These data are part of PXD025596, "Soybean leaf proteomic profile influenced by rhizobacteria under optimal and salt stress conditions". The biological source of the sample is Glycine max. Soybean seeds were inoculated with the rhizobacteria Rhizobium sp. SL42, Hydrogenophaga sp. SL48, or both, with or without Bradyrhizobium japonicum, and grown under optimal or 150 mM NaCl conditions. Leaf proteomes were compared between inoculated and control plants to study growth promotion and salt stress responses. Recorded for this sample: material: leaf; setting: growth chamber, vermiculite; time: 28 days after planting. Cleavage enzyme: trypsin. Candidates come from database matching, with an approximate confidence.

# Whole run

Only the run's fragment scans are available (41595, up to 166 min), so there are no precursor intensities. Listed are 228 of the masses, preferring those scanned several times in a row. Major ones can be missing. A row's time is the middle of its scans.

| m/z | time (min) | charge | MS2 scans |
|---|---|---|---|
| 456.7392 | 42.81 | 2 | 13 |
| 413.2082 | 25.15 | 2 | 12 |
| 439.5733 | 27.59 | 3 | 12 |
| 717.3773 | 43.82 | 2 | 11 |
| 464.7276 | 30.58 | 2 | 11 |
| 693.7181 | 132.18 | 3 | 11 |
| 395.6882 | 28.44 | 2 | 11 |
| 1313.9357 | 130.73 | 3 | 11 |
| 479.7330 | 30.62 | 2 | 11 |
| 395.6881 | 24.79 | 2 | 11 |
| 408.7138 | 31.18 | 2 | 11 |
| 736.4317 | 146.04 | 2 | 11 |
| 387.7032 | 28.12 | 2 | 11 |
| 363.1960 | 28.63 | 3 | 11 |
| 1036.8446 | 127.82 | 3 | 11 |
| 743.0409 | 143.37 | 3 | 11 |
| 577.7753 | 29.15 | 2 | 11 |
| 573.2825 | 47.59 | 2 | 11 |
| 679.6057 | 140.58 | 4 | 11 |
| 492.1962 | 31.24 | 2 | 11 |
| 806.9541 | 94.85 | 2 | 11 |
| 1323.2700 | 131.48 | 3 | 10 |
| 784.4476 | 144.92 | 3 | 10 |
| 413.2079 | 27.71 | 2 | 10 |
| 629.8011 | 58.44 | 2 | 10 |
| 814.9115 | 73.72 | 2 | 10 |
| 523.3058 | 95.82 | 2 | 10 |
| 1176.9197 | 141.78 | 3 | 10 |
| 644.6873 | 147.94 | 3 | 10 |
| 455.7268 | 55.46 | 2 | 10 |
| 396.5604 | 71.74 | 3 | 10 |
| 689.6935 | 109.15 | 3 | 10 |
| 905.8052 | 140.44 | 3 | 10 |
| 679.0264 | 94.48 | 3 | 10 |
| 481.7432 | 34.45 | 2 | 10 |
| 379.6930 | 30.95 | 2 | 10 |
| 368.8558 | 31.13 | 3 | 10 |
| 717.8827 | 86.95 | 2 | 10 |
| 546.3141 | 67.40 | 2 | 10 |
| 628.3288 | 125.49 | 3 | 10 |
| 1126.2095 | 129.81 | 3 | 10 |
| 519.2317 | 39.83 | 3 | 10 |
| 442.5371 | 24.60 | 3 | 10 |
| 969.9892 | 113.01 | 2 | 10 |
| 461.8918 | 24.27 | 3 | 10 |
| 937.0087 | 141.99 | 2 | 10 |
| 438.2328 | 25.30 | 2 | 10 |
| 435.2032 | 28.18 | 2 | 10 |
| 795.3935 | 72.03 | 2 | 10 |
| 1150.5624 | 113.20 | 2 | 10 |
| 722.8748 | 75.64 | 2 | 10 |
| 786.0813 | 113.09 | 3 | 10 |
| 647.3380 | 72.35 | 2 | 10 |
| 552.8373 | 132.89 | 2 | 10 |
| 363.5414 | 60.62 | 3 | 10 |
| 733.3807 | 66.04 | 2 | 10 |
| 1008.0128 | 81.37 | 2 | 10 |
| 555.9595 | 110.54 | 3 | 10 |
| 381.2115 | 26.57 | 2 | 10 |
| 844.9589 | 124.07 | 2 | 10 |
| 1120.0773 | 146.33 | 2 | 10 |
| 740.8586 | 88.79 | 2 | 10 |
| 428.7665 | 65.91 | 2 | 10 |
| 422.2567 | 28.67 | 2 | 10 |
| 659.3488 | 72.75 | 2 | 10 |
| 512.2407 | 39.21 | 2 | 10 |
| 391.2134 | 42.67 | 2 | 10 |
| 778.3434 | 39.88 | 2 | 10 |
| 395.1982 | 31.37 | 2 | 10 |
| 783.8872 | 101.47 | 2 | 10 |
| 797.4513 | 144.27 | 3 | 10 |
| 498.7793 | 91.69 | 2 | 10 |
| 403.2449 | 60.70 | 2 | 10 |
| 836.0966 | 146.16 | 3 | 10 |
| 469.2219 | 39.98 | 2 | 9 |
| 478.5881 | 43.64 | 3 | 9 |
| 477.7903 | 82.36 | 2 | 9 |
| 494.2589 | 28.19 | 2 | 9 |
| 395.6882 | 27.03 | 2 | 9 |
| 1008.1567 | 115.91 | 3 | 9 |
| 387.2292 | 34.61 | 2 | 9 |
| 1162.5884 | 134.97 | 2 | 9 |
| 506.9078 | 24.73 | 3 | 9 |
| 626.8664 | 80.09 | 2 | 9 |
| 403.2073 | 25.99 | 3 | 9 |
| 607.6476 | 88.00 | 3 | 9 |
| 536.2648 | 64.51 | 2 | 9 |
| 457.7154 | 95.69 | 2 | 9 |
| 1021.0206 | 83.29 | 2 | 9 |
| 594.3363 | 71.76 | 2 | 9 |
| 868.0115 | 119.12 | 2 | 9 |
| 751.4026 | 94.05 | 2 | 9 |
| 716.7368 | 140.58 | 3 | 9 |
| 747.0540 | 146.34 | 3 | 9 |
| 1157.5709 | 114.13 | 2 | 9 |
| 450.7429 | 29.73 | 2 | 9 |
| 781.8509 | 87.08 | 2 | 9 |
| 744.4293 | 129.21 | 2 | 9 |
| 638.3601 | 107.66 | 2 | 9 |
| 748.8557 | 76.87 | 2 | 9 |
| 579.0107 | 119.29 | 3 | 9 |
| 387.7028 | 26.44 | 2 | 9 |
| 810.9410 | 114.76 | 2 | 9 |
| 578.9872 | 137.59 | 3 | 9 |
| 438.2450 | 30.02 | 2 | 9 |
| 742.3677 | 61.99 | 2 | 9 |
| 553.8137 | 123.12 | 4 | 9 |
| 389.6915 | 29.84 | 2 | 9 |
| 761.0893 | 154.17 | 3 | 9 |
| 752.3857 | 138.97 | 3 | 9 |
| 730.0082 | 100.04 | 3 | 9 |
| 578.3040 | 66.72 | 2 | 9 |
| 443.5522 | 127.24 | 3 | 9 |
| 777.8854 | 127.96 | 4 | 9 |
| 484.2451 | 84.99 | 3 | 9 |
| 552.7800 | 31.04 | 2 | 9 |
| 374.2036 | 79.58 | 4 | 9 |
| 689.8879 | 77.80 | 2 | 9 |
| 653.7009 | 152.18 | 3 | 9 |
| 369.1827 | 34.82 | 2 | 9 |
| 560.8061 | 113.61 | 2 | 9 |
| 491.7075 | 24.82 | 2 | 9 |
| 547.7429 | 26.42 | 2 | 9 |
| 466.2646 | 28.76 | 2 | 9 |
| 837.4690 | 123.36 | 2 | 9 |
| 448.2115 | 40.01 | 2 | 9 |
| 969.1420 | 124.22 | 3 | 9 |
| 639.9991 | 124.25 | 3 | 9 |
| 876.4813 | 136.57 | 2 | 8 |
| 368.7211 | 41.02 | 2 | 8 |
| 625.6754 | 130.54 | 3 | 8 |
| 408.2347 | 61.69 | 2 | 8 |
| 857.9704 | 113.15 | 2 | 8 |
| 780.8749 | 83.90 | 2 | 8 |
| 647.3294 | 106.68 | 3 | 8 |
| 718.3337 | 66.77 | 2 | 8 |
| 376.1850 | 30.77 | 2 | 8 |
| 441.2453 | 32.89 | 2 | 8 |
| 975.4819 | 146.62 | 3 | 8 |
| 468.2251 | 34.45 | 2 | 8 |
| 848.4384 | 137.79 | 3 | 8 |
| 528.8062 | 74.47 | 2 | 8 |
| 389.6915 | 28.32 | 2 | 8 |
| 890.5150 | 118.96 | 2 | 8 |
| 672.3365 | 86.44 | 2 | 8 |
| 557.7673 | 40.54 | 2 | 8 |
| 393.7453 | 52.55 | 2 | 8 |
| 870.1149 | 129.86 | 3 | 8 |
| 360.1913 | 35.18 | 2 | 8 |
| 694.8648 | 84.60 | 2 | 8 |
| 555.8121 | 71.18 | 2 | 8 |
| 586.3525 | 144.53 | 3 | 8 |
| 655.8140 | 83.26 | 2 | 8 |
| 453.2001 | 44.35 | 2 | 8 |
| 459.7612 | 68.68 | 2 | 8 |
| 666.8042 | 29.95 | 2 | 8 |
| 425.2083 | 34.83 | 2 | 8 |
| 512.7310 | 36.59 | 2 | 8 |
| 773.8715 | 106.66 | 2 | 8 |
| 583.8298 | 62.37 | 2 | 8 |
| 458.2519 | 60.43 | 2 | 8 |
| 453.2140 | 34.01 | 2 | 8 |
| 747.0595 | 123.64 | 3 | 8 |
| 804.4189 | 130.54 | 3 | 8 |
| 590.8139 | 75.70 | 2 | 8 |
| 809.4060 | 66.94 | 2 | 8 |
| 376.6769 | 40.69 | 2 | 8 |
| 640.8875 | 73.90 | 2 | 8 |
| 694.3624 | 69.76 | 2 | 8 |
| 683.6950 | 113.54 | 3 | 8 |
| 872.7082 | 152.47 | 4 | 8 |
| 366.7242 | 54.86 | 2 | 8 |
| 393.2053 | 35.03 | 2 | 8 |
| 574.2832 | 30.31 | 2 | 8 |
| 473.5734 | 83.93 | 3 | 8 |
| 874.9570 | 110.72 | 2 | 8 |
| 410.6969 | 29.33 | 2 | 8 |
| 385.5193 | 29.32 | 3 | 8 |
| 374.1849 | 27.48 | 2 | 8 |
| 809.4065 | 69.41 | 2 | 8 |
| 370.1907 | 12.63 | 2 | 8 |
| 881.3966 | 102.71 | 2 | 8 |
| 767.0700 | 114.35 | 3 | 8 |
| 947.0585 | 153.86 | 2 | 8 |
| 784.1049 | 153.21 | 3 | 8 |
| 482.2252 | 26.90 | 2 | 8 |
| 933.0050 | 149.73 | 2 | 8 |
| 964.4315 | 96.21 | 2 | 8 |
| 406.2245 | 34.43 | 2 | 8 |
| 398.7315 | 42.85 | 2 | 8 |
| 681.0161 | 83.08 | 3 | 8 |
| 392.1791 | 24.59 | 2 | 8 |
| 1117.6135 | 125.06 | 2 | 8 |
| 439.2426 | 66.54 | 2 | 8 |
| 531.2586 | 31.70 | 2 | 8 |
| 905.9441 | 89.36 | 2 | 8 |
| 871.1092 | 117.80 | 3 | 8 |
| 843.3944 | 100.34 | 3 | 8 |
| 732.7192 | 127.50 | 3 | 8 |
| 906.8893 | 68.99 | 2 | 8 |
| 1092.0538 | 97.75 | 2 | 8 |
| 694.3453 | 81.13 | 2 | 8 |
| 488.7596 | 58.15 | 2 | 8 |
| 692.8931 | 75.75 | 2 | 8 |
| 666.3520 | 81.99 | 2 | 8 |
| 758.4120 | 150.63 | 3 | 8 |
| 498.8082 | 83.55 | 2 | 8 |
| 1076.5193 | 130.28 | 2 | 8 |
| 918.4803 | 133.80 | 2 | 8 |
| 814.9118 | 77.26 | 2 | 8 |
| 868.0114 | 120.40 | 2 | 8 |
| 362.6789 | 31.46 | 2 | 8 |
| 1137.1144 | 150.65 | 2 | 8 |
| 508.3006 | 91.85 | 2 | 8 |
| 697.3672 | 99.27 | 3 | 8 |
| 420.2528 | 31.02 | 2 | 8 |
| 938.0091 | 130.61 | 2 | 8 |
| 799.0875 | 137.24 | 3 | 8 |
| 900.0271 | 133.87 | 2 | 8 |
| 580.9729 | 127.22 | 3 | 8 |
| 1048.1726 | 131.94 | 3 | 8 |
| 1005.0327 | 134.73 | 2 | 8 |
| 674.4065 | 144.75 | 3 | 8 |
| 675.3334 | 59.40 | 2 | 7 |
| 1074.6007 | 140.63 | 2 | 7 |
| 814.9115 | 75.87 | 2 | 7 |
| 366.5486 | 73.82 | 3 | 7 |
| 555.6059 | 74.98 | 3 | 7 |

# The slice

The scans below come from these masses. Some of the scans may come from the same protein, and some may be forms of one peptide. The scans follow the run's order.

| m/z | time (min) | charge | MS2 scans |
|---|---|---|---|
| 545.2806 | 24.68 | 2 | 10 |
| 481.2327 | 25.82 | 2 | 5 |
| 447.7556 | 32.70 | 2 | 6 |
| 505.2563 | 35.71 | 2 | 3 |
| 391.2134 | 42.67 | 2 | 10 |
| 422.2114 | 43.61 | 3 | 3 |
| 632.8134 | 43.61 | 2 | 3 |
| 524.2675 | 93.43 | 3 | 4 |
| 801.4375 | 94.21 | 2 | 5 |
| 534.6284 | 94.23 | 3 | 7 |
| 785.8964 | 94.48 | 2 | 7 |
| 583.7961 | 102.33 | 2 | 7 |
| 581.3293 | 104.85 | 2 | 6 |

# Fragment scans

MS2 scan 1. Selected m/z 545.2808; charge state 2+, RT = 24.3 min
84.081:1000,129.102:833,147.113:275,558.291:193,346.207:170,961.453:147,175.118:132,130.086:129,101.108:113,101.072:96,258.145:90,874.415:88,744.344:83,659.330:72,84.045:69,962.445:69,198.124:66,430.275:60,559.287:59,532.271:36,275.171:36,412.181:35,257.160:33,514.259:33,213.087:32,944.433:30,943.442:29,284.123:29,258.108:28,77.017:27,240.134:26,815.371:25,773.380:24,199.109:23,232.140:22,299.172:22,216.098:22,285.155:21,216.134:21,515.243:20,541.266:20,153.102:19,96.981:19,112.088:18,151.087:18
Matched peaks:
ion	m/z
y1 +K	147.113
y2 +Q	275.171
y3 +A	346.207
y5 +PD	558.291
y6 +T	659.330
y7 +N	773.380
y8 +T	874.415
y9 +S	961.453
b2 +KS	216.134
b5 +TNT	532.271
b7 +PD	744.344
b9 +AQ	943.442
y1-H2O	129.102
y1-NH3	130.086
y2-H2O	257.160
y2-NH3	258.145
y5-NH3	541.266
y9-NH3	944.433
b2-H2O	198.124
b2-NH3	199.109
b3-H2O	299.172
b5-H2O	514.259
b5-NH3	515.243
a1	101.108
PDA internal	284.123
PDAQ internal	412.181
Imm-Q-NH3	84.045
Imm-K-NH3	84.081
Imm-Q	101.072
Likeliest peptide: KSTNTPDAQK
Match confidence: very strong

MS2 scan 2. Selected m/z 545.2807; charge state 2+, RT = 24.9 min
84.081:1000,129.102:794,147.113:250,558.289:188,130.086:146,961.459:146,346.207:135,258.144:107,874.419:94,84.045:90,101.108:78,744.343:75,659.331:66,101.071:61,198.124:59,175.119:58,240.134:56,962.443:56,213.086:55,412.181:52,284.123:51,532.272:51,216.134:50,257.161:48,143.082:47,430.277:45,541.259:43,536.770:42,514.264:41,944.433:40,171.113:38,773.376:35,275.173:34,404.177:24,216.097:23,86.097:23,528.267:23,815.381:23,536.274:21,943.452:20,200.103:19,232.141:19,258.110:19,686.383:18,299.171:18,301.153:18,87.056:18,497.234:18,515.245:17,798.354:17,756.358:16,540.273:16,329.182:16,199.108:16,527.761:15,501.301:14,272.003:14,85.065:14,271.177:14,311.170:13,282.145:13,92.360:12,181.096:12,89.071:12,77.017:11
Same precursor as scan 1. Recurring here: scan 1's y1, y2, y3, y5, y6, y7, y8 and y9.
Matched peaks:
ion	m/z
y1 +K	147.113
y2 +Q	275.173
y3 +A	346.207
y5 +PD	558.289
y6 +T	659.331
y7 +N	773.376
y8 +T	874.419
y9 +S	961.459
b2 +KS	216.134
b5 +TNT	532.272
b7 +PD	744.343
b8 +A	815.381
b9 +Q	943.452
y1-H2O	129.102
y1-NH3	130.086
y2-H2O	257.161
y2-NH3	258.144
y3-NH3	329.182
y5-H2O	540.273
y5-NH3	541.259
y7-NH3	756.358
y9-NH3	944.433
b2-H2O	198.124
b2-NH3	199.108
b3-H2O	299.171
b5-H2O	514.264
b5-NH3	515.245
b8-NH3	798.354
a1	101.108
prec-H2O^2	536.274
prec-NH3^2	536.770
PDA internal	284.123
STNT internal	404.177
PDAQ internal	412.181
Imm-Q-NH3	84.045
Imm-K-NH3	84.081
Imm-N	87.056
Imm-Q	101.071
Likeliest peptide: KSTNTPDAQK
Match confidence: very strong

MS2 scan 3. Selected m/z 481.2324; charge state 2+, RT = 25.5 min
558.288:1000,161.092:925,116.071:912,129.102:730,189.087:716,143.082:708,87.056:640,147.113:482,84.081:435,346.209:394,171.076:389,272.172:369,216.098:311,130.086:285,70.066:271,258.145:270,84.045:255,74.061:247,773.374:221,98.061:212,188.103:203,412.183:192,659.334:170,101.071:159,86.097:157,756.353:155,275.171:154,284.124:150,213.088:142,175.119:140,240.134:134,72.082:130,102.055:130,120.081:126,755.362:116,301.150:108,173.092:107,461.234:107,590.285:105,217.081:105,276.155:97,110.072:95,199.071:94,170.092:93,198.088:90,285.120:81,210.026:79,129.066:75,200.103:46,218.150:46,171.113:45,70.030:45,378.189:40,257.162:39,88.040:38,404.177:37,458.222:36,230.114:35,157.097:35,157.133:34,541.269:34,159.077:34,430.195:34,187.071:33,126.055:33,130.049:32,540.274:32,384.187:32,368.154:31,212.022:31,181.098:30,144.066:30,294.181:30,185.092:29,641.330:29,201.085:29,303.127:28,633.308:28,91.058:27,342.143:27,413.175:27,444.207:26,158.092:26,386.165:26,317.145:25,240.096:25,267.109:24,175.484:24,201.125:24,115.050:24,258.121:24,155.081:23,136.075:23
Against scan 2, this peptide measures about 128.10 Da lighter. Shared peaks include scan 2's y1, y2, y3, y5, y6 and y7. Moved by the same mass: scan 2's b5 to 404.177 (b4 here).
Matched peaks:
ion	m/z
y1 +K	147.113
y2 +Q	275.171
y3 +A	346.209
y4 +D	461.234
y5 +P	558.288
y6 +T	659.334
y7 +N	773.374
b2 +ST	189.087
b3 +N	303.127
b4 +T	404.177
y1-H2O	129.102
y1-NH3	130.086
y2-H2O	257.162
y2-NH3	258.145
y4-NH3	444.207
y5-H2O	540.274
y6-H2O	641.330
y7-H2O	755.362
y7-NH3	756.353
y7-H2O^2	378.189
b2-H2O	171.076
b3-H2O	285.120
b4-H2O	386.165
a2	161.092
DA-CO internal	159.077
PD-CO internal	185.092
DA internal	187.071
TN-CO internal	188.103
TN-H2O internal	198.088
AQ internal	200.103
PD internal	213.088
TN internal	216.098
PDA internal	284.124
TNT internal	317.145
PDAQ internal	412.183
Imm-P	70.066
Imm-T	74.061
Imm-Q-NH3	84.045
Imm-K-NH3	84.081
Imm-N	87.056
Imm-D	88.040
Imm-Q	101.071
Likeliest peptide: STNTPDAQK
Match confidence: very strong

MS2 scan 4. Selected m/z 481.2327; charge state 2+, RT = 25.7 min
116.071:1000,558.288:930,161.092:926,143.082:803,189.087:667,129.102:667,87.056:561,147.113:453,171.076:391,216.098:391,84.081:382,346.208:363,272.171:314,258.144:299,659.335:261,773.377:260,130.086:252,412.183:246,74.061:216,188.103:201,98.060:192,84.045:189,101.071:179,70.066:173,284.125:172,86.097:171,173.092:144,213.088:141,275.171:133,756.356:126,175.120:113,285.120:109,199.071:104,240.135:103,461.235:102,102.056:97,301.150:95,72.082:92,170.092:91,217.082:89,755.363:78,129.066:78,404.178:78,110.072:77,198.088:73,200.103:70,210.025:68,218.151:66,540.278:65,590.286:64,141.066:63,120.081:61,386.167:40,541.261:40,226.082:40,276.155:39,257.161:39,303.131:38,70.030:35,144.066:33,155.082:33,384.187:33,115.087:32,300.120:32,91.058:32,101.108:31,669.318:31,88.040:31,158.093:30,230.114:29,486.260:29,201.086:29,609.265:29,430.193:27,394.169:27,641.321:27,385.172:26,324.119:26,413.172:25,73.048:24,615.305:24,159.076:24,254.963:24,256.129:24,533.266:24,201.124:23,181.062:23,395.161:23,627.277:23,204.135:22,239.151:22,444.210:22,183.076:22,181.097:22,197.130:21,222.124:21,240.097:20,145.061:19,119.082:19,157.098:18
The same precursor as scan 3 and at about the same time. The peaks in common include scan 3's b4, y1, y2, y3, y4, y5, y6 and y7.
Matched peaks:
ion	m/z
y1 +K	147.113
y2 +Q	275.171
y3 +A	346.208
y4 +D	461.235
y5 +P	558.288
y6 +T	659.335
y7 +N	773.377
b2 +ST	189.087
b3 +N	303.131
b4 +T	404.178
y1-H2O	129.102
y1-NH3	130.086
y2-H2O	257.161
y2-NH3	258.144
y4-NH3	444.210
y5-H2O	540.278
y5-NH3	541.261
y6-H2O	641.321
y7-H2O	755.363
y7-NH3	756.356
b2-H2O	171.076
b3-H2O	285.120
b4-H2O	386.167
a2	161.092
TN-CO internal	188.103
TN-H2O internal	198.088
AQ internal	200.103
PD internal	213.088
TN internal	216.098
PDA internal	284.125
TPDA internal	385.172
PDAQ internal	412.183
Imm-P	70.066
Imm-T	74.061
Imm-Q-NH3	84.045
Imm-K-NH3	84.081
Imm-N	87.056
Imm-D	88.040
Imm-Q	101.071
Imm-K	101.108
Likeliest peptide: STNTPDAQK
Match confidence: very strong

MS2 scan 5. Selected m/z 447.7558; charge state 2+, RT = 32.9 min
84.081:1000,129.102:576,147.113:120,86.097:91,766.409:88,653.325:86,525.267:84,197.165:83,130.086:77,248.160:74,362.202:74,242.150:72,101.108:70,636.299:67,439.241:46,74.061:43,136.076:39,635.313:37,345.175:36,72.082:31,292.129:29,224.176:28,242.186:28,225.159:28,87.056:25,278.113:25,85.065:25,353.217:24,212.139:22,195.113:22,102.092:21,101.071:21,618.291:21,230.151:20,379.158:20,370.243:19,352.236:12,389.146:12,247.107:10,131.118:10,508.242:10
Matched peaks:
ion	m/z
y1 +K	147.113
y2 +T	248.160
y3 +N	362.202
y4 +Y	525.267
y5 +Q	653.325
y6 +L	766.409
b2 +KL	242.186
b3 +Q	370.243
y1-H2O	129.102
y1-NH3	130.086
y2-H2O	230.151
y3-NH3	345.175
y4-NH3	508.242
y5-H2O	635.313
y5-NH3	636.299
b2-H2O	224.176
b2-NH3	225.159
b3-H2O	352.236
b3-NH3	353.217
a1	101.108
prec-NH3^2	439.241
YNT internal	379.158
Imm-T	74.061
Imm-K-NH3	84.081
Imm-L/I	86.097
Imm-N	87.056
Imm-Q	101.071
Imm-Y	136.076
Likeliest peptide: KLQYNTK
Match confidence: very strong

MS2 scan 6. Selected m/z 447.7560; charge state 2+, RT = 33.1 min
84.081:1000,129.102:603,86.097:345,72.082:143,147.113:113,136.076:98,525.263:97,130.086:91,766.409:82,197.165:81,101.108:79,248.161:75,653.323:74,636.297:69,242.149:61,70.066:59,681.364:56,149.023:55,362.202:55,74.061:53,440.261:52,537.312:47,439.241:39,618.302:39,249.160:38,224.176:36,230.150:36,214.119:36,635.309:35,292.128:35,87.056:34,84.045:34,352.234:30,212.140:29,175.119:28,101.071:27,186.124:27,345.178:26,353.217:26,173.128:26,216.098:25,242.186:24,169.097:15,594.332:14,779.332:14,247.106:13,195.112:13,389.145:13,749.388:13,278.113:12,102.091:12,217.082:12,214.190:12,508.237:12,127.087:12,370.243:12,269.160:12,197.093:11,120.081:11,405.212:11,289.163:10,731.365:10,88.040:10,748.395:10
The same precursor as scan 5 and at about the same time. Shared peaks include that scan's b2, b3, y1, y2, y3, y4, y5 and y6.
Matched peaks:
ion	m/z
y1 +K	147.113
y2 +T	248.161
y3 +N	362.202
y4 +Y	525.263
y5 +Q	653.323
y6 +L	766.409
b2 +KL	242.186
b3 +Q	370.243
b6 +YNT	748.395
y1-H2O	129.102
y1-NH3	130.086
y2-H2O	230.150
y3-NH3	345.178
y4-NH3	508.237
y5-H2O	635.309
y5-NH3	636.297
y6-NH3	749.388
b2-H2O	224.176
b3-H2O	352.234
b3-NH3	353.217
b6-NH3	731.365
a1	101.108
a2	214.190
prec-NH3^2	439.241
LQY internal	405.212
Imm-T	74.061
Imm-Q-NH3	84.045
Imm-K-NH3	84.081
Imm-L/I	86.097
Imm-N	87.056
Imm-Q	101.071
Imm-Y	136.076
Likeliest peptide: KLQYNTK
Match confidence: very strong

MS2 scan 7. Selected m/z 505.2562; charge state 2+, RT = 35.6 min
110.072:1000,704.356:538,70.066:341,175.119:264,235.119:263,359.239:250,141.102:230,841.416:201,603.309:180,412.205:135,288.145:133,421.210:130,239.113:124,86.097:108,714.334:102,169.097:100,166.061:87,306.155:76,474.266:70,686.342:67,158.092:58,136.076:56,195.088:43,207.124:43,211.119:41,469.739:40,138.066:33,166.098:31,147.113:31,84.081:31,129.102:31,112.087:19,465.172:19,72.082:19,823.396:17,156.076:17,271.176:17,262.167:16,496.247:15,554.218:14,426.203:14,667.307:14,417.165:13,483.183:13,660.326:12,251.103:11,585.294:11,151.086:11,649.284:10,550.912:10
Matched peaks:
ion	m/z
y1 +R	175.119
y3 +AI	359.239
y4 +D	474.266
y5 +E	603.309
y6 +T	704.356
y7 +H	841.416
y7^2	421.210
y8^2 +P	469.739
b2 +AP	169.097
b3 +H	306.155
y1-NH3	158.092
y2-NH3	271.176
y5-H2O	585.294
y6-H2O	686.342
y7-H2O	823.396
y7-H2O^2	412.205
b2-H2O	151.086
b3-H2O	288.145
a2	141.102
prec-H2O^2	496.247
PH-CO internal	207.124
HT-CO internal	211.119
PH internal	235.119
HT internal	239.113
HTED internal	483.183
Imm-P	70.066
Imm-L/I	86.097
Imm-H	110.072
Imm-R-NH3	112.087
Likeliest peptide: APHTEDAIR
Match confidence: very strong

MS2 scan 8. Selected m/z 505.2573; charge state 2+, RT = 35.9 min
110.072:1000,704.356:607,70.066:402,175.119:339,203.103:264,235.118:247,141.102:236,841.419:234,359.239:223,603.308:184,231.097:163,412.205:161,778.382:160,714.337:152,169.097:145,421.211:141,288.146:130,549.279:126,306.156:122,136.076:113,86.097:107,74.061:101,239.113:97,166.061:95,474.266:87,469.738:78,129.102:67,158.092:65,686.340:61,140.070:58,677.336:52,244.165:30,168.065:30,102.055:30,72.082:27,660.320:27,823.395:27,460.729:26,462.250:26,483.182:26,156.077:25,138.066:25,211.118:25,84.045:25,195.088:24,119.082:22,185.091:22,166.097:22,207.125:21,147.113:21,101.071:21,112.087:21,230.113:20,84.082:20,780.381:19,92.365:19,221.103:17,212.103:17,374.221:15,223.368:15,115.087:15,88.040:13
Same precursor as scan 7 and at about the same time. Recurring here: that scan's y1, y3, y4, y5, y6, y7, y7^2 and y8^2.
Matched peaks:
ion	m/z
y1 +R	175.119
y3 +AI	359.239
y4 +D	474.266
y5 +E	603.308
y6 +T	704.356
y7 +H	841.419
y7^2	421.211
y8^2 +P	469.738
b2 +AP	169.097
b3 +H	306.156
y1-NH3	158.092
y6-H2O	686.340
y7-H2O^2	412.205
y8-H2O^2	460.729
b3-H2O	288.146
a2	141.102
PH-CO internal	207.125
HT-CO internal	211.118
HT-H2O internal	221.103
PH internal	235.118
HT internal	239.113
HTED internal	483.182
Imm-P	70.066
Imm-T	74.061
Imm-E-H2O	84.045
Imm-L/I	86.097
Imm-D	88.040
Imm-E	102.055
Imm-H	110.072
Imm-R-NH3	112.087
Likeliest peptide: APHTEDAIR
Match confidence: very strong
Likely also present: TETQSGVMR/2 at m/z 504.74, with b2 231.097, y4 462.250, y5 549.279, y6 677.336, y7 778.382

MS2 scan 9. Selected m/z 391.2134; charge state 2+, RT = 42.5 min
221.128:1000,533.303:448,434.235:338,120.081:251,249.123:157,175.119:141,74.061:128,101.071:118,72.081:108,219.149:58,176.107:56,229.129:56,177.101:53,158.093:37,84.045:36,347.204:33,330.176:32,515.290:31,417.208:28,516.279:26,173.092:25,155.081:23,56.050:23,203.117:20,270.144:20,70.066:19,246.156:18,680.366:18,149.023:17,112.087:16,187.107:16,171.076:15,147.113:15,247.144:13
Matched peaks:
ion	m/z
y1 +R	175.119
y2 +A	246.156
y3 +T	347.204
y4 +S	434.235
y5 +V	533.303
y6 +F	680.366
b2 +TF	249.123
y1-NH3	158.093
y2-NH3	229.129
y5-H2O	515.290
y5-NH3	516.279
b4-H2O	417.208
a1	74.061
a2	221.128
TA-H2O internal	155.081
TA internal	173.092
VS internal	187.107
FV-CO internal	219.149
FV internal	247.144
Imm-V	72.081
Imm-R-NH3	112.087
Imm-F	120.081
Likeliest peptide: TFVSTAR
Match confidence: very strong

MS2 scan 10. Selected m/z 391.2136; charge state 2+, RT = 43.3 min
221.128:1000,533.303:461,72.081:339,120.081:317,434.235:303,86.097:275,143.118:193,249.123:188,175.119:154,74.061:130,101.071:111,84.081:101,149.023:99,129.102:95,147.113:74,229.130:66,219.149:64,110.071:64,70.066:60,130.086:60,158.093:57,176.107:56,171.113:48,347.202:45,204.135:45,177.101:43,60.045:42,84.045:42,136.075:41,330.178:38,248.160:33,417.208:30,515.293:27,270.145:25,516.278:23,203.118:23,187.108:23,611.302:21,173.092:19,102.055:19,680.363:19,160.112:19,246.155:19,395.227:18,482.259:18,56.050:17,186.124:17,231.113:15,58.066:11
Same precursor as scan 9. The peaks in common include scan 9's b2, y1, y2, y3, y4 and y5.
Matched peaks:
ion	m/z
y1 +R	175.119
y2 +A	246.155
y3 +T	347.202
y4 +S	434.235
y5 +V	533.303
b2 +TF	249.123
y1-NH3	158.093
y2-NH3	229.130
y5-H2O	515.293
y5-NH3	516.278
b2-H2O	231.113
b3-H2O	330.178
b4-H2O	417.208
a1	74.061
a2	221.128
TA internal	173.092
VS internal	187.108
Imm-S	60.045
Imm-V	72.081
Imm-F	120.081
Likeliest peptide: TFVSTAR
Match confidence: very strong

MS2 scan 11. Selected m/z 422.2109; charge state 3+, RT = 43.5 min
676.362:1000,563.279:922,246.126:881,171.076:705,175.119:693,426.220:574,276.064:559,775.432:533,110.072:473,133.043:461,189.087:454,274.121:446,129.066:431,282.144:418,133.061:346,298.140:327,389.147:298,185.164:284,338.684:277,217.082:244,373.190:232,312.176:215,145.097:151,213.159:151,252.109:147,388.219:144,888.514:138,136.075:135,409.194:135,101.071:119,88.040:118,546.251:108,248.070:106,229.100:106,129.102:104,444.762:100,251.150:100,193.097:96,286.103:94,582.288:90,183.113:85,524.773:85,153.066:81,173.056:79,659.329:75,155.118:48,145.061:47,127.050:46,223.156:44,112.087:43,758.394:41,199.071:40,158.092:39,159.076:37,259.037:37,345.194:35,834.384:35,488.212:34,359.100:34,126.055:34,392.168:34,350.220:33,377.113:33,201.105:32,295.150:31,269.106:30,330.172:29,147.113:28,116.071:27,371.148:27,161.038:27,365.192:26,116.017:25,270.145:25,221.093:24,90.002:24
Matched peaks:
ion	m/z
y1 +R	175.119
y2 +H	312.176
y3 +N	426.220
y4 +H	563.279
y4^2	282.144
y5 +L	676.362
y5^2	338.684
y6 +V	775.432
y6^2	388.219
y7 +L	888.514
y7^2	444.762
y8^2 +C[Carbamidomethyl]	524.773
y9^2 +D	582.288
b2 +TD	217.082
b3 +C[Carbamidomethyl]	377.113
y1-NH3	158.092
y2-NH3	295.150
y3-NH3	409.194
y4-NH3	546.251
y5-NH3^2	330.172
b2-H2O	199.071
b3-H2O	359.100
a2	189.087
LV-CO internal	185.164
LV internal	213.159
LH-CO internal	223.156
C[Carbamidomethyl]L-CO internal	246.126
DC[Carbamidomethyl]-CO internal	248.070
LH internal	251.150
HN internal	252.109
C[Carbamidomethyl]L internal	274.121
DC[Carbamidomethyl] internal	276.064
VLH internal	350.220
LHN internal	365.192
C[Carbamidomethyl]LV internal	373.190
DC[Carbamidomethyl]L internal	389.147
Imm-D	88.040
Imm-H	110.072
Imm-R-NH3	112.087
Imm-C(cam)	133.043
Likeliest peptide: TDC[Carbamidomethyl]LVLHNHR
Match confidence: very strong

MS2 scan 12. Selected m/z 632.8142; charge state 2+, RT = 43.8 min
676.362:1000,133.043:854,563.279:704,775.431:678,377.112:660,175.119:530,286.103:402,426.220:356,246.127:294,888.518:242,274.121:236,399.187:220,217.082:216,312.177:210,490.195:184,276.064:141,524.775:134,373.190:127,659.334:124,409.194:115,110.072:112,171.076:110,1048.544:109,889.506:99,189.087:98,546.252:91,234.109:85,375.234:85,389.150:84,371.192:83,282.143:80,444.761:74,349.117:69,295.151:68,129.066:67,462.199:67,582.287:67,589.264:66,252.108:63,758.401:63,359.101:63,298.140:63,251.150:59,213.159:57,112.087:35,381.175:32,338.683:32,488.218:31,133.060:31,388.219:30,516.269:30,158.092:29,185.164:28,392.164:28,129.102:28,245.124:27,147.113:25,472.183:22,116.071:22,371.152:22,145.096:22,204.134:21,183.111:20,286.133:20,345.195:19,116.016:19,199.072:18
Same neutral mass as scan 11, at another charge and at about the same time. Recurring here: that scan's y5, y5^2, y6, y6^2, y7, y7^2, y8^2 and y9^2.
Matched peaks:
ion	m/z
y1 +R	175.119
y2 +H	312.177
y3 +N	426.220
y4 +H	563.279
y5 +L	676.362
y5^2	338.683
y6 +V	775.431
y6^2	388.219
y7 +L	888.518
y7^2	444.761
y8 +C[Carbamidomethyl]	1048.544
y8^2	524.775
y9^2 +D	582.287
b2 +TD	217.082
b3 +C[Carbamidomethyl]	377.112
b4 +L	490.195
b5 +V	589.264
y1-NH3	158.092
y2-NH3	295.151
y3-NH3	409.194
y4-NH3	546.252
y5-NH3	659.334
y6-NH3	758.401
b2-H2O	199.072
b3-H2O	359.101
b4-H2O	472.183
a2	189.087
a3	349.117
a4	462.199
LV-CO internal	185.164
LV internal	213.159
C[Carbamidomethyl]L-CO internal	246.127
LH internal	251.150
HN internal	252.108
C[Carbamidomethyl]L internal	274.121
DC[Carbamidomethyl] internal	276.064
C[Carbamidomethyl]LV internal	373.190
DC[Carbamidomethyl]L internal	389.150
DC[Carbamidomethyl]LV internal	488.218
Imm-H	110.072
Imm-R-NH3	112.087
Imm-C(cam)	133.043
Likeliest peptide: TDC[Carbamidomethyl]LVLHNHR
Match confidence: very strong

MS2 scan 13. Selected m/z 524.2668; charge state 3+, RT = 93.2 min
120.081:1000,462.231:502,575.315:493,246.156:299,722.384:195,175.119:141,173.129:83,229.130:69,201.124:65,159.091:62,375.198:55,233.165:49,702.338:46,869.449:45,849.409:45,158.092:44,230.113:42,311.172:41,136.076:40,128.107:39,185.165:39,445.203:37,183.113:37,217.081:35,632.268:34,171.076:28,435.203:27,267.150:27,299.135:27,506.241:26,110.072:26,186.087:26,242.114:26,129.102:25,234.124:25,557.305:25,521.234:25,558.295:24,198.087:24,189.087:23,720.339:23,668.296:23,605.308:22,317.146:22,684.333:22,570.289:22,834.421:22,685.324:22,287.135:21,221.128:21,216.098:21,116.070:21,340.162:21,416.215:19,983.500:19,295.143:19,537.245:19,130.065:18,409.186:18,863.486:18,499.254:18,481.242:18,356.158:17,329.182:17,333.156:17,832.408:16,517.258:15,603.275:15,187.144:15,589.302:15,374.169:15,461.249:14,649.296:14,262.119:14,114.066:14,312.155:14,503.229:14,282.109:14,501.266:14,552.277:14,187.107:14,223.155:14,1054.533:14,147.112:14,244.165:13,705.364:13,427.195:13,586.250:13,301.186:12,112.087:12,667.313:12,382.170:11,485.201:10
Matched peaks:
ion	m/z
y1 +R	175.119
y2 +A	246.156
y3 +E	375.198
y4 +S	462.231
y5 +I	575.315
y6 +F	722.384
y7 +F	869.449
y8 +N	983.500
y9 +A	1054.533
b2 +VT	201.124
b3 +Q	329.182
b4 +S	416.215
b5 +T	517.258
b7 +AN	702.338
b8 +F	849.409
y1-NH3	158.092
y2-NH3	229.130
y4-NH3	445.203
y5-H2O	557.305
y6-NH3	705.364
b2-H2O	183.113
b3-H2O	311.172
b3-NH3	312.155
b5-H2O	499.254
b6-H2O	570.289
b7-H2O	684.333
a2	173.129
a3	301.186
ST-H2O internal	171.076
AN internal	186.087
ST internal	189.087
QS-H2O internal	198.087
QS internal	216.098
SE internal	217.081
TQ internal	230.113
NF-CO internal	234.124
NF internal	262.119
FF-CO internal	267.150
TAN internal	287.135
FF internal	295.143
TQS-H2O internal	299.135
TQS internal	317.146
ANF internal	333.156
STAN internal	374.169
NFF internal	409.186
Imm-R-NH3	112.087
Imm-F	120.081
Likeliest peptide: VTQSTANFFISEAR
Match confidence: very strong

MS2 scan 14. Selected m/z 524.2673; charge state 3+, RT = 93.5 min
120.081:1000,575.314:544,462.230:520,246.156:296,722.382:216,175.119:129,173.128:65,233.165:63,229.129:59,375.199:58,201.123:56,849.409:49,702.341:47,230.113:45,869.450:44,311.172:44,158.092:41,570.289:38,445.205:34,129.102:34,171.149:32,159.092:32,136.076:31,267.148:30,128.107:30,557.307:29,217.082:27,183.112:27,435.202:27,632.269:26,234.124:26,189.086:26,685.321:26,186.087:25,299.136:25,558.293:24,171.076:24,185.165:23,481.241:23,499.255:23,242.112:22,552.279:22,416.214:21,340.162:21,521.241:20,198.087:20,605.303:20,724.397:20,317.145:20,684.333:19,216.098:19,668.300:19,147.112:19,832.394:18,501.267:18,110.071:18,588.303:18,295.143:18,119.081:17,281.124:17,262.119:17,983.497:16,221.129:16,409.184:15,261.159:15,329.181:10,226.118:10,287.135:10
The same precursor as scan 13 and at about the same time. The peaks in common include that scan's y1, y2, y3, y4, y5, y6, y7 and y8.
Matched peaks:
ion	m/z
y1 +R	175.119
y2 +A	246.156
y3 +E	375.199
y4 +S	462.230
y5 +I	575.314
y6 +F	722.382
y7 +F	869.450
y8 +N	983.497
b2 +VT	201.123
b3 +Q	329.181
b4 +S	416.214
b6 +TA	588.303
b7 +N	702.341
b8 +F	849.409
y1-NH3	158.092
y2-NH3	229.129
y4-NH3	445.205
y5-H2O	557.307
y5-NH3	558.293
b2-H2O	183.112
b3-H2O	311.172
b5-H2O	499.255
b6-H2O	570.289
b7-H2O	684.333
b7-NH3	685.321
a2	173.128
ST-H2O internal	171.076
AN internal	186.087
ST internal	189.086
QS-H2O internal	198.087
QS internal	216.098
SE internal	217.082
TQ internal	230.113
FI-CO internal	233.165
NF-CO internal	234.124
FI internal	261.159
NF internal	262.119
FF-CO internal	267.148
TAN internal	287.135
FF internal	295.143
TQS-H2O internal	299.136
TQS internal	317.145
NFF internal	409.184
Imm-F	120.081
Likeliest peptide: VTQSTANFFISEAR
Match confidence: very strong

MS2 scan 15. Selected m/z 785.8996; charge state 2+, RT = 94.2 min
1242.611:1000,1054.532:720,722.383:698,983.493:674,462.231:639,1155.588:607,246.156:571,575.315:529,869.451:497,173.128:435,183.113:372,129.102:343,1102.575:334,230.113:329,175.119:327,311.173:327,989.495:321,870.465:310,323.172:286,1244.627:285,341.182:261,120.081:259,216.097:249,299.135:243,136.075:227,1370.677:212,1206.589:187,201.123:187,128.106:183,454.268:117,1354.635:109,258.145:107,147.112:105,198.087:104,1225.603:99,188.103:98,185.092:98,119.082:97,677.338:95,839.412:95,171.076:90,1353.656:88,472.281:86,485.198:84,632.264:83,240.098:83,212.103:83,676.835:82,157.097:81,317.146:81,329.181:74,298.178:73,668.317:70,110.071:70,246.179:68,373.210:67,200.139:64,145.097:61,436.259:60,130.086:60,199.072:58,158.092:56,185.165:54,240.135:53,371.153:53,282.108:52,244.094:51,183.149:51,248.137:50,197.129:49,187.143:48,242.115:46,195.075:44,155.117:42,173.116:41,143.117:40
Same neutral mass as scan 14, in a different charge state. Shared peaks include that scan's b3, y1, y2, y4, y5, y6, y7 and y8.
Matched peaks:
ion	m/z
y1 +R	175.119
y2 +A	246.156
y4 +SE	462.231
y5 +I	575.315
y6 +F	722.383
y7 +F	869.451
y8 +N	983.493
y9 +A	1054.532
y10 +T	1155.588
y11 +S	1242.611
y12 +Q	1370.677
b2 +VT	201.123
b3 +Q	329.181
y1-NH3	158.092
y12-H2O^2	676.835
b2-H2O	183.113
b3-H2O	311.173
a2	173.128
QS-CO internal	188.103
QS-H2O internal	198.087
TQ-H2O internal	212.103
QS internal	216.097
TQ internal	230.113
TQS-H2O internal	299.135
TQS internal	317.146
Imm-F	120.081
y12-H2O^2 isotope	677.338
Likeliest peptide: VTQSTANFFISEAR
Match confidence: very strong

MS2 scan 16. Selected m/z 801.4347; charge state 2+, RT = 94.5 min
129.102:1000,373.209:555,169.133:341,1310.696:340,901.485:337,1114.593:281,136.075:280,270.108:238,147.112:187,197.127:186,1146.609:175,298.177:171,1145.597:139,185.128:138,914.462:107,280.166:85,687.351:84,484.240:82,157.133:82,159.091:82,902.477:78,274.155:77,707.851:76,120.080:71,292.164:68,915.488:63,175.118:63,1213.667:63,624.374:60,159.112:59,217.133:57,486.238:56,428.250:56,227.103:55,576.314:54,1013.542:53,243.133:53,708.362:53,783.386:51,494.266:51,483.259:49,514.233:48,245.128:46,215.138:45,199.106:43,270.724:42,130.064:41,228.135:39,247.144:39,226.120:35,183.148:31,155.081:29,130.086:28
Matched peaks:
ion	m/z
y1 +K	147.112
y3 +PE	373.209
y5 +WQ	687.351
y7 +NL	914.462
y8 +V	1013.542
y9 +T	1114.593
y10 +V	1213.667
y11 +P	1310.696
b2 +KY	292.164
y1-H2O	129.102
y1-NH3	130.086
y4-H2O	483.259
y4-NH3	484.240
b2-H2O	274.155
PVT-H2O internal	280.166
PVT internal	298.177
TVNL internal	428.250
PVTVNL internal	624.374
Imm-Y	136.075
Imm-W	159.091
Likeliest peptide: KYPVTVNLWQPEK
Match confidence: very strong

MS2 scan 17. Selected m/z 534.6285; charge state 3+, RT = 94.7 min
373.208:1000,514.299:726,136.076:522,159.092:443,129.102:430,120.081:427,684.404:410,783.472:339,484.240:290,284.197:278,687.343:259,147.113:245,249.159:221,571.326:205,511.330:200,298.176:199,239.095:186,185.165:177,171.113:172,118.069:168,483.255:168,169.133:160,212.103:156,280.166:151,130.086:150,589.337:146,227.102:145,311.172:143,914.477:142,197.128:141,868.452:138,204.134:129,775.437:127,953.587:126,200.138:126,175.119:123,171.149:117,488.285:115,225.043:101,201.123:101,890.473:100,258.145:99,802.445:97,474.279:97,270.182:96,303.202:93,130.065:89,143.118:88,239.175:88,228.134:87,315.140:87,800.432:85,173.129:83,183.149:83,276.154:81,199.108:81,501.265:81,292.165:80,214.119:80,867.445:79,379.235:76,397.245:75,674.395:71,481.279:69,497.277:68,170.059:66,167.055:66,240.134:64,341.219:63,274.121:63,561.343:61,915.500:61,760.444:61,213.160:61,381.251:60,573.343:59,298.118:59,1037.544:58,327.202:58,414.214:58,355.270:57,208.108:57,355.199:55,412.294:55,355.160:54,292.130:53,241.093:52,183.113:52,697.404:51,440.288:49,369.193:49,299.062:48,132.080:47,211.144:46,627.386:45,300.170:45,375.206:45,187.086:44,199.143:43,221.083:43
Same neutral mass as scan 16, at another charge and at about the same time. Shared peaks include that scan's b2, y1, y3, y5 and y7.
Matched peaks:
ion	m/z
y1 +K	147.113
y2 +E	276.154
y3 +P	373.208
y4 +Q	501.265
y5 +W	687.343
y6 +L	800.432
y7 +N	914.477
b2 +KY	292.165
b4 +PV	488.285
b5 +T	589.337
b7 +VN	802.445
y1-H2O	129.102
y1-NH3	130.086
y2-H2O	258.145
y3-H2O	355.199
y4-H2O	483.255
y4-NH3	484.240
b5-H2O	571.326
a5	561.343
PVT-H2O internal	280.166
PVT internal	298.176
VNL internal	327.202
QPE internal	355.160
PVTV internal	397.245
NLW internal	414.214
Imm-Y	136.076
Imm-W	159.092
Likeliest peptide: KYPVTVNLWQPEK
Match confidence: very strong

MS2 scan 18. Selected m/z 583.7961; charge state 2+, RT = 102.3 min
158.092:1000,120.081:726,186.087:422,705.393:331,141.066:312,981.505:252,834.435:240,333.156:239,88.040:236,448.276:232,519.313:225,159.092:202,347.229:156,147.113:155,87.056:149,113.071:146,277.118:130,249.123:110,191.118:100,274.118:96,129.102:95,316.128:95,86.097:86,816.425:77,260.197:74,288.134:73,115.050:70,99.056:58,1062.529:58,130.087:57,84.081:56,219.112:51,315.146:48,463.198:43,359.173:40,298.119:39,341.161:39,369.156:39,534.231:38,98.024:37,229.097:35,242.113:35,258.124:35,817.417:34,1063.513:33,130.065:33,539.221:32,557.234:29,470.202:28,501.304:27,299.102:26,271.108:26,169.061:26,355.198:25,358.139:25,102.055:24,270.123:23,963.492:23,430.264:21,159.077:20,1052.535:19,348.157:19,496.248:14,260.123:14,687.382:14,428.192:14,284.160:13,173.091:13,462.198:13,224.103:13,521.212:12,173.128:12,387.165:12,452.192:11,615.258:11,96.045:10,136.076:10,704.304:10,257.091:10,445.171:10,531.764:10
Matched peaks:
ion	m/z
y1 +K	147.113
y2 +L	260.197
y3 +S	347.229
y4 +T	448.276
y5 +A	519.313
y6 +W	705.393
y7 +E	834.435
y8 +F	981.505
y9 +A	1052.535
b2 +NA	186.087
b3 +F	333.156
b4 +E	462.198
y1-H2O	129.102
y1-NH3	130.087
y4-H2O	430.264
y5-H2O	501.304
y6-H2O	687.382
y7-H2O	816.425
y8-H2O	963.492
b2-NH3	169.061
b3-H2O	315.146
b3-NH3	316.128
b4-NH3	445.171
a1	87.056
a2	158.092
AT internal	173.091
AF-CO internal	191.118
AF internal	219.112
ATS-H2O internal	242.113
FE-CO internal	249.123
WA internal	258.124
ATS internal	260.123
FE internal	277.118
WAT-H2O internal	341.161
AFE internal	348.157
WAT internal	359.173
EWA-H2O internal	369.156
EWA internal	387.165
FEW internal	463.198
AFEW internal	534.231
Imm-K-NH3	84.081
Imm-L/I	86.097
Imm-E	102.055
Imm-F	120.081
Imm-W	159.092
Likeliest peptide: NAFEWATSLK
Match confidence: very strong

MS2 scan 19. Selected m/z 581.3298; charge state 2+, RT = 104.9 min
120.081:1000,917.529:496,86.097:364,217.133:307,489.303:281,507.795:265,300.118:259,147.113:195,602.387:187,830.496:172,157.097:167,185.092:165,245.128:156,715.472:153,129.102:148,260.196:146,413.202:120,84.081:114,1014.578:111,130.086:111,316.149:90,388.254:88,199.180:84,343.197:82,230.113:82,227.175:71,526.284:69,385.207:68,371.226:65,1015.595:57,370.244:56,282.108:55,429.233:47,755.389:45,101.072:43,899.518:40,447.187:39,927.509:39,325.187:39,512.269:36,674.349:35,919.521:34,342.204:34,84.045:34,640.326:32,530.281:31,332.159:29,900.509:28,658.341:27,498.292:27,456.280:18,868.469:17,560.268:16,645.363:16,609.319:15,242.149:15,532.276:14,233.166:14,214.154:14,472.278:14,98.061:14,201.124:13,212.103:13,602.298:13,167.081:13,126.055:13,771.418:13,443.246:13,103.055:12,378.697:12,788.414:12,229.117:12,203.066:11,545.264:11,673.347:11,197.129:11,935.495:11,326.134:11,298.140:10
Matched peaks:
ion	m/z
y1 +K	147.113
y2 +L	260.196
y3 +Q	388.254
y4 +T	489.303
y5 +L	602.387
y6 +L	715.472
y7 +D	830.496
y8 +S	917.529
y9 +P	1014.578
y9^2	507.795
b2 +FP	245.128
b3 +S	332.159
b4 +D	447.187
b5 +L	560.268
y1-H2O	129.102
y1-NH3	130.086
y3-H2O	370.244
y3-NH3	371.226
y4-NH3	472.278
y8-H2O	899.518
y8-NH3	900.509
a2	217.133
a5	532.276
PS-CO internal	157.097
PS-H2O internal	167.081
PS internal	185.092
LL-CO internal	199.180
DL-CO internal	201.124
SD internal	203.066
TQ-H2O internal	212.103
QL-CO internal	214.154
LL internal	227.175
DL internal	229.117
TQ internal	230.113
QL internal	242.149
PSD-H2O internal	282.108
SDL-H2O internal	298.140
PSD internal	300.118
SDL internal	316.149
LTQ-H2O internal	325.187
DLL internal	342.204
LTQ internal	343.197
PSDL internal	413.202
SDLL internal	429.233
DLLT internal	443.246
LLTQ internal	456.280
PSDLL internal	526.284
Imm-Q-NH3	84.045
Imm-K-NH3	84.081
Imm-L/I	86.097
Imm-Q	101.072
Imm-F	120.081
Likeliest peptide: FPSDLLTQLK
Match confidence: very strong

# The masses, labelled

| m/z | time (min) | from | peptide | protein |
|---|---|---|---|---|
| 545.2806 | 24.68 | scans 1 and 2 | KSTNTPDAQK | Gamma-glutamyl hydrolase (P93164) |
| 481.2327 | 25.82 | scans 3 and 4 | STNTPDAQK | Gamma-glutamyl hydrolase (P93164) |
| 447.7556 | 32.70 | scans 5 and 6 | KLQYNTK | Gamma-glutamyl hydrolase (P93164) |
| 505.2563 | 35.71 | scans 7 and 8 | APHTEDAIR | Gamma-glutamyl hydrolase (P93164) |
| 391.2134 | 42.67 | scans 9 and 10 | TFVSTAR | Gamma-glutamyl hydrolase (P93164) |
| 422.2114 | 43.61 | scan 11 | TDC[Carbamidomethyl]LVLHNHR | Gamma-glutamyl hydrolase (P93164) |
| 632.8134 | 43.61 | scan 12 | TDC[Carbamidomethyl]LVLHNHR | Gamma-glutamyl hydrolase (P93164) |
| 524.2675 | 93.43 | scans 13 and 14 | VTQSTANFFISEAR | Gamma-glutamyl hydrolase (P93164) |
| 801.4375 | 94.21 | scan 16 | KYPVTVNLWQPEK | Gamma-glutamyl hydrolase (P93164) |
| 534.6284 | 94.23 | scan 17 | KYPVTVNLWQPEK | Gamma-glutamyl hydrolase (P93164) |
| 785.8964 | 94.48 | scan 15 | VTQSTANFFISEAR | Gamma-glutamyl hydrolase (P93164) |
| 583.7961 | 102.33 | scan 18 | NAFEWATSLK | Gamma-glutamyl hydrolase (P93164) |
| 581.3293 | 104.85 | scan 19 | FPSDLLTQLK | Gamma-glutamyl hydrolase (P93164) |

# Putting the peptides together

- Scans 1, 2, 3, 4, 5, 6, 7, 8, 9, 10, 11, 12, 13, 14, 15, 16, 17, 18 and 19: 10 peptides of Gamma-glutamyl hydrolase (P93164). These scans cover residues 200-219, 226-232, 250-256 and 259-314 of its 342 residues.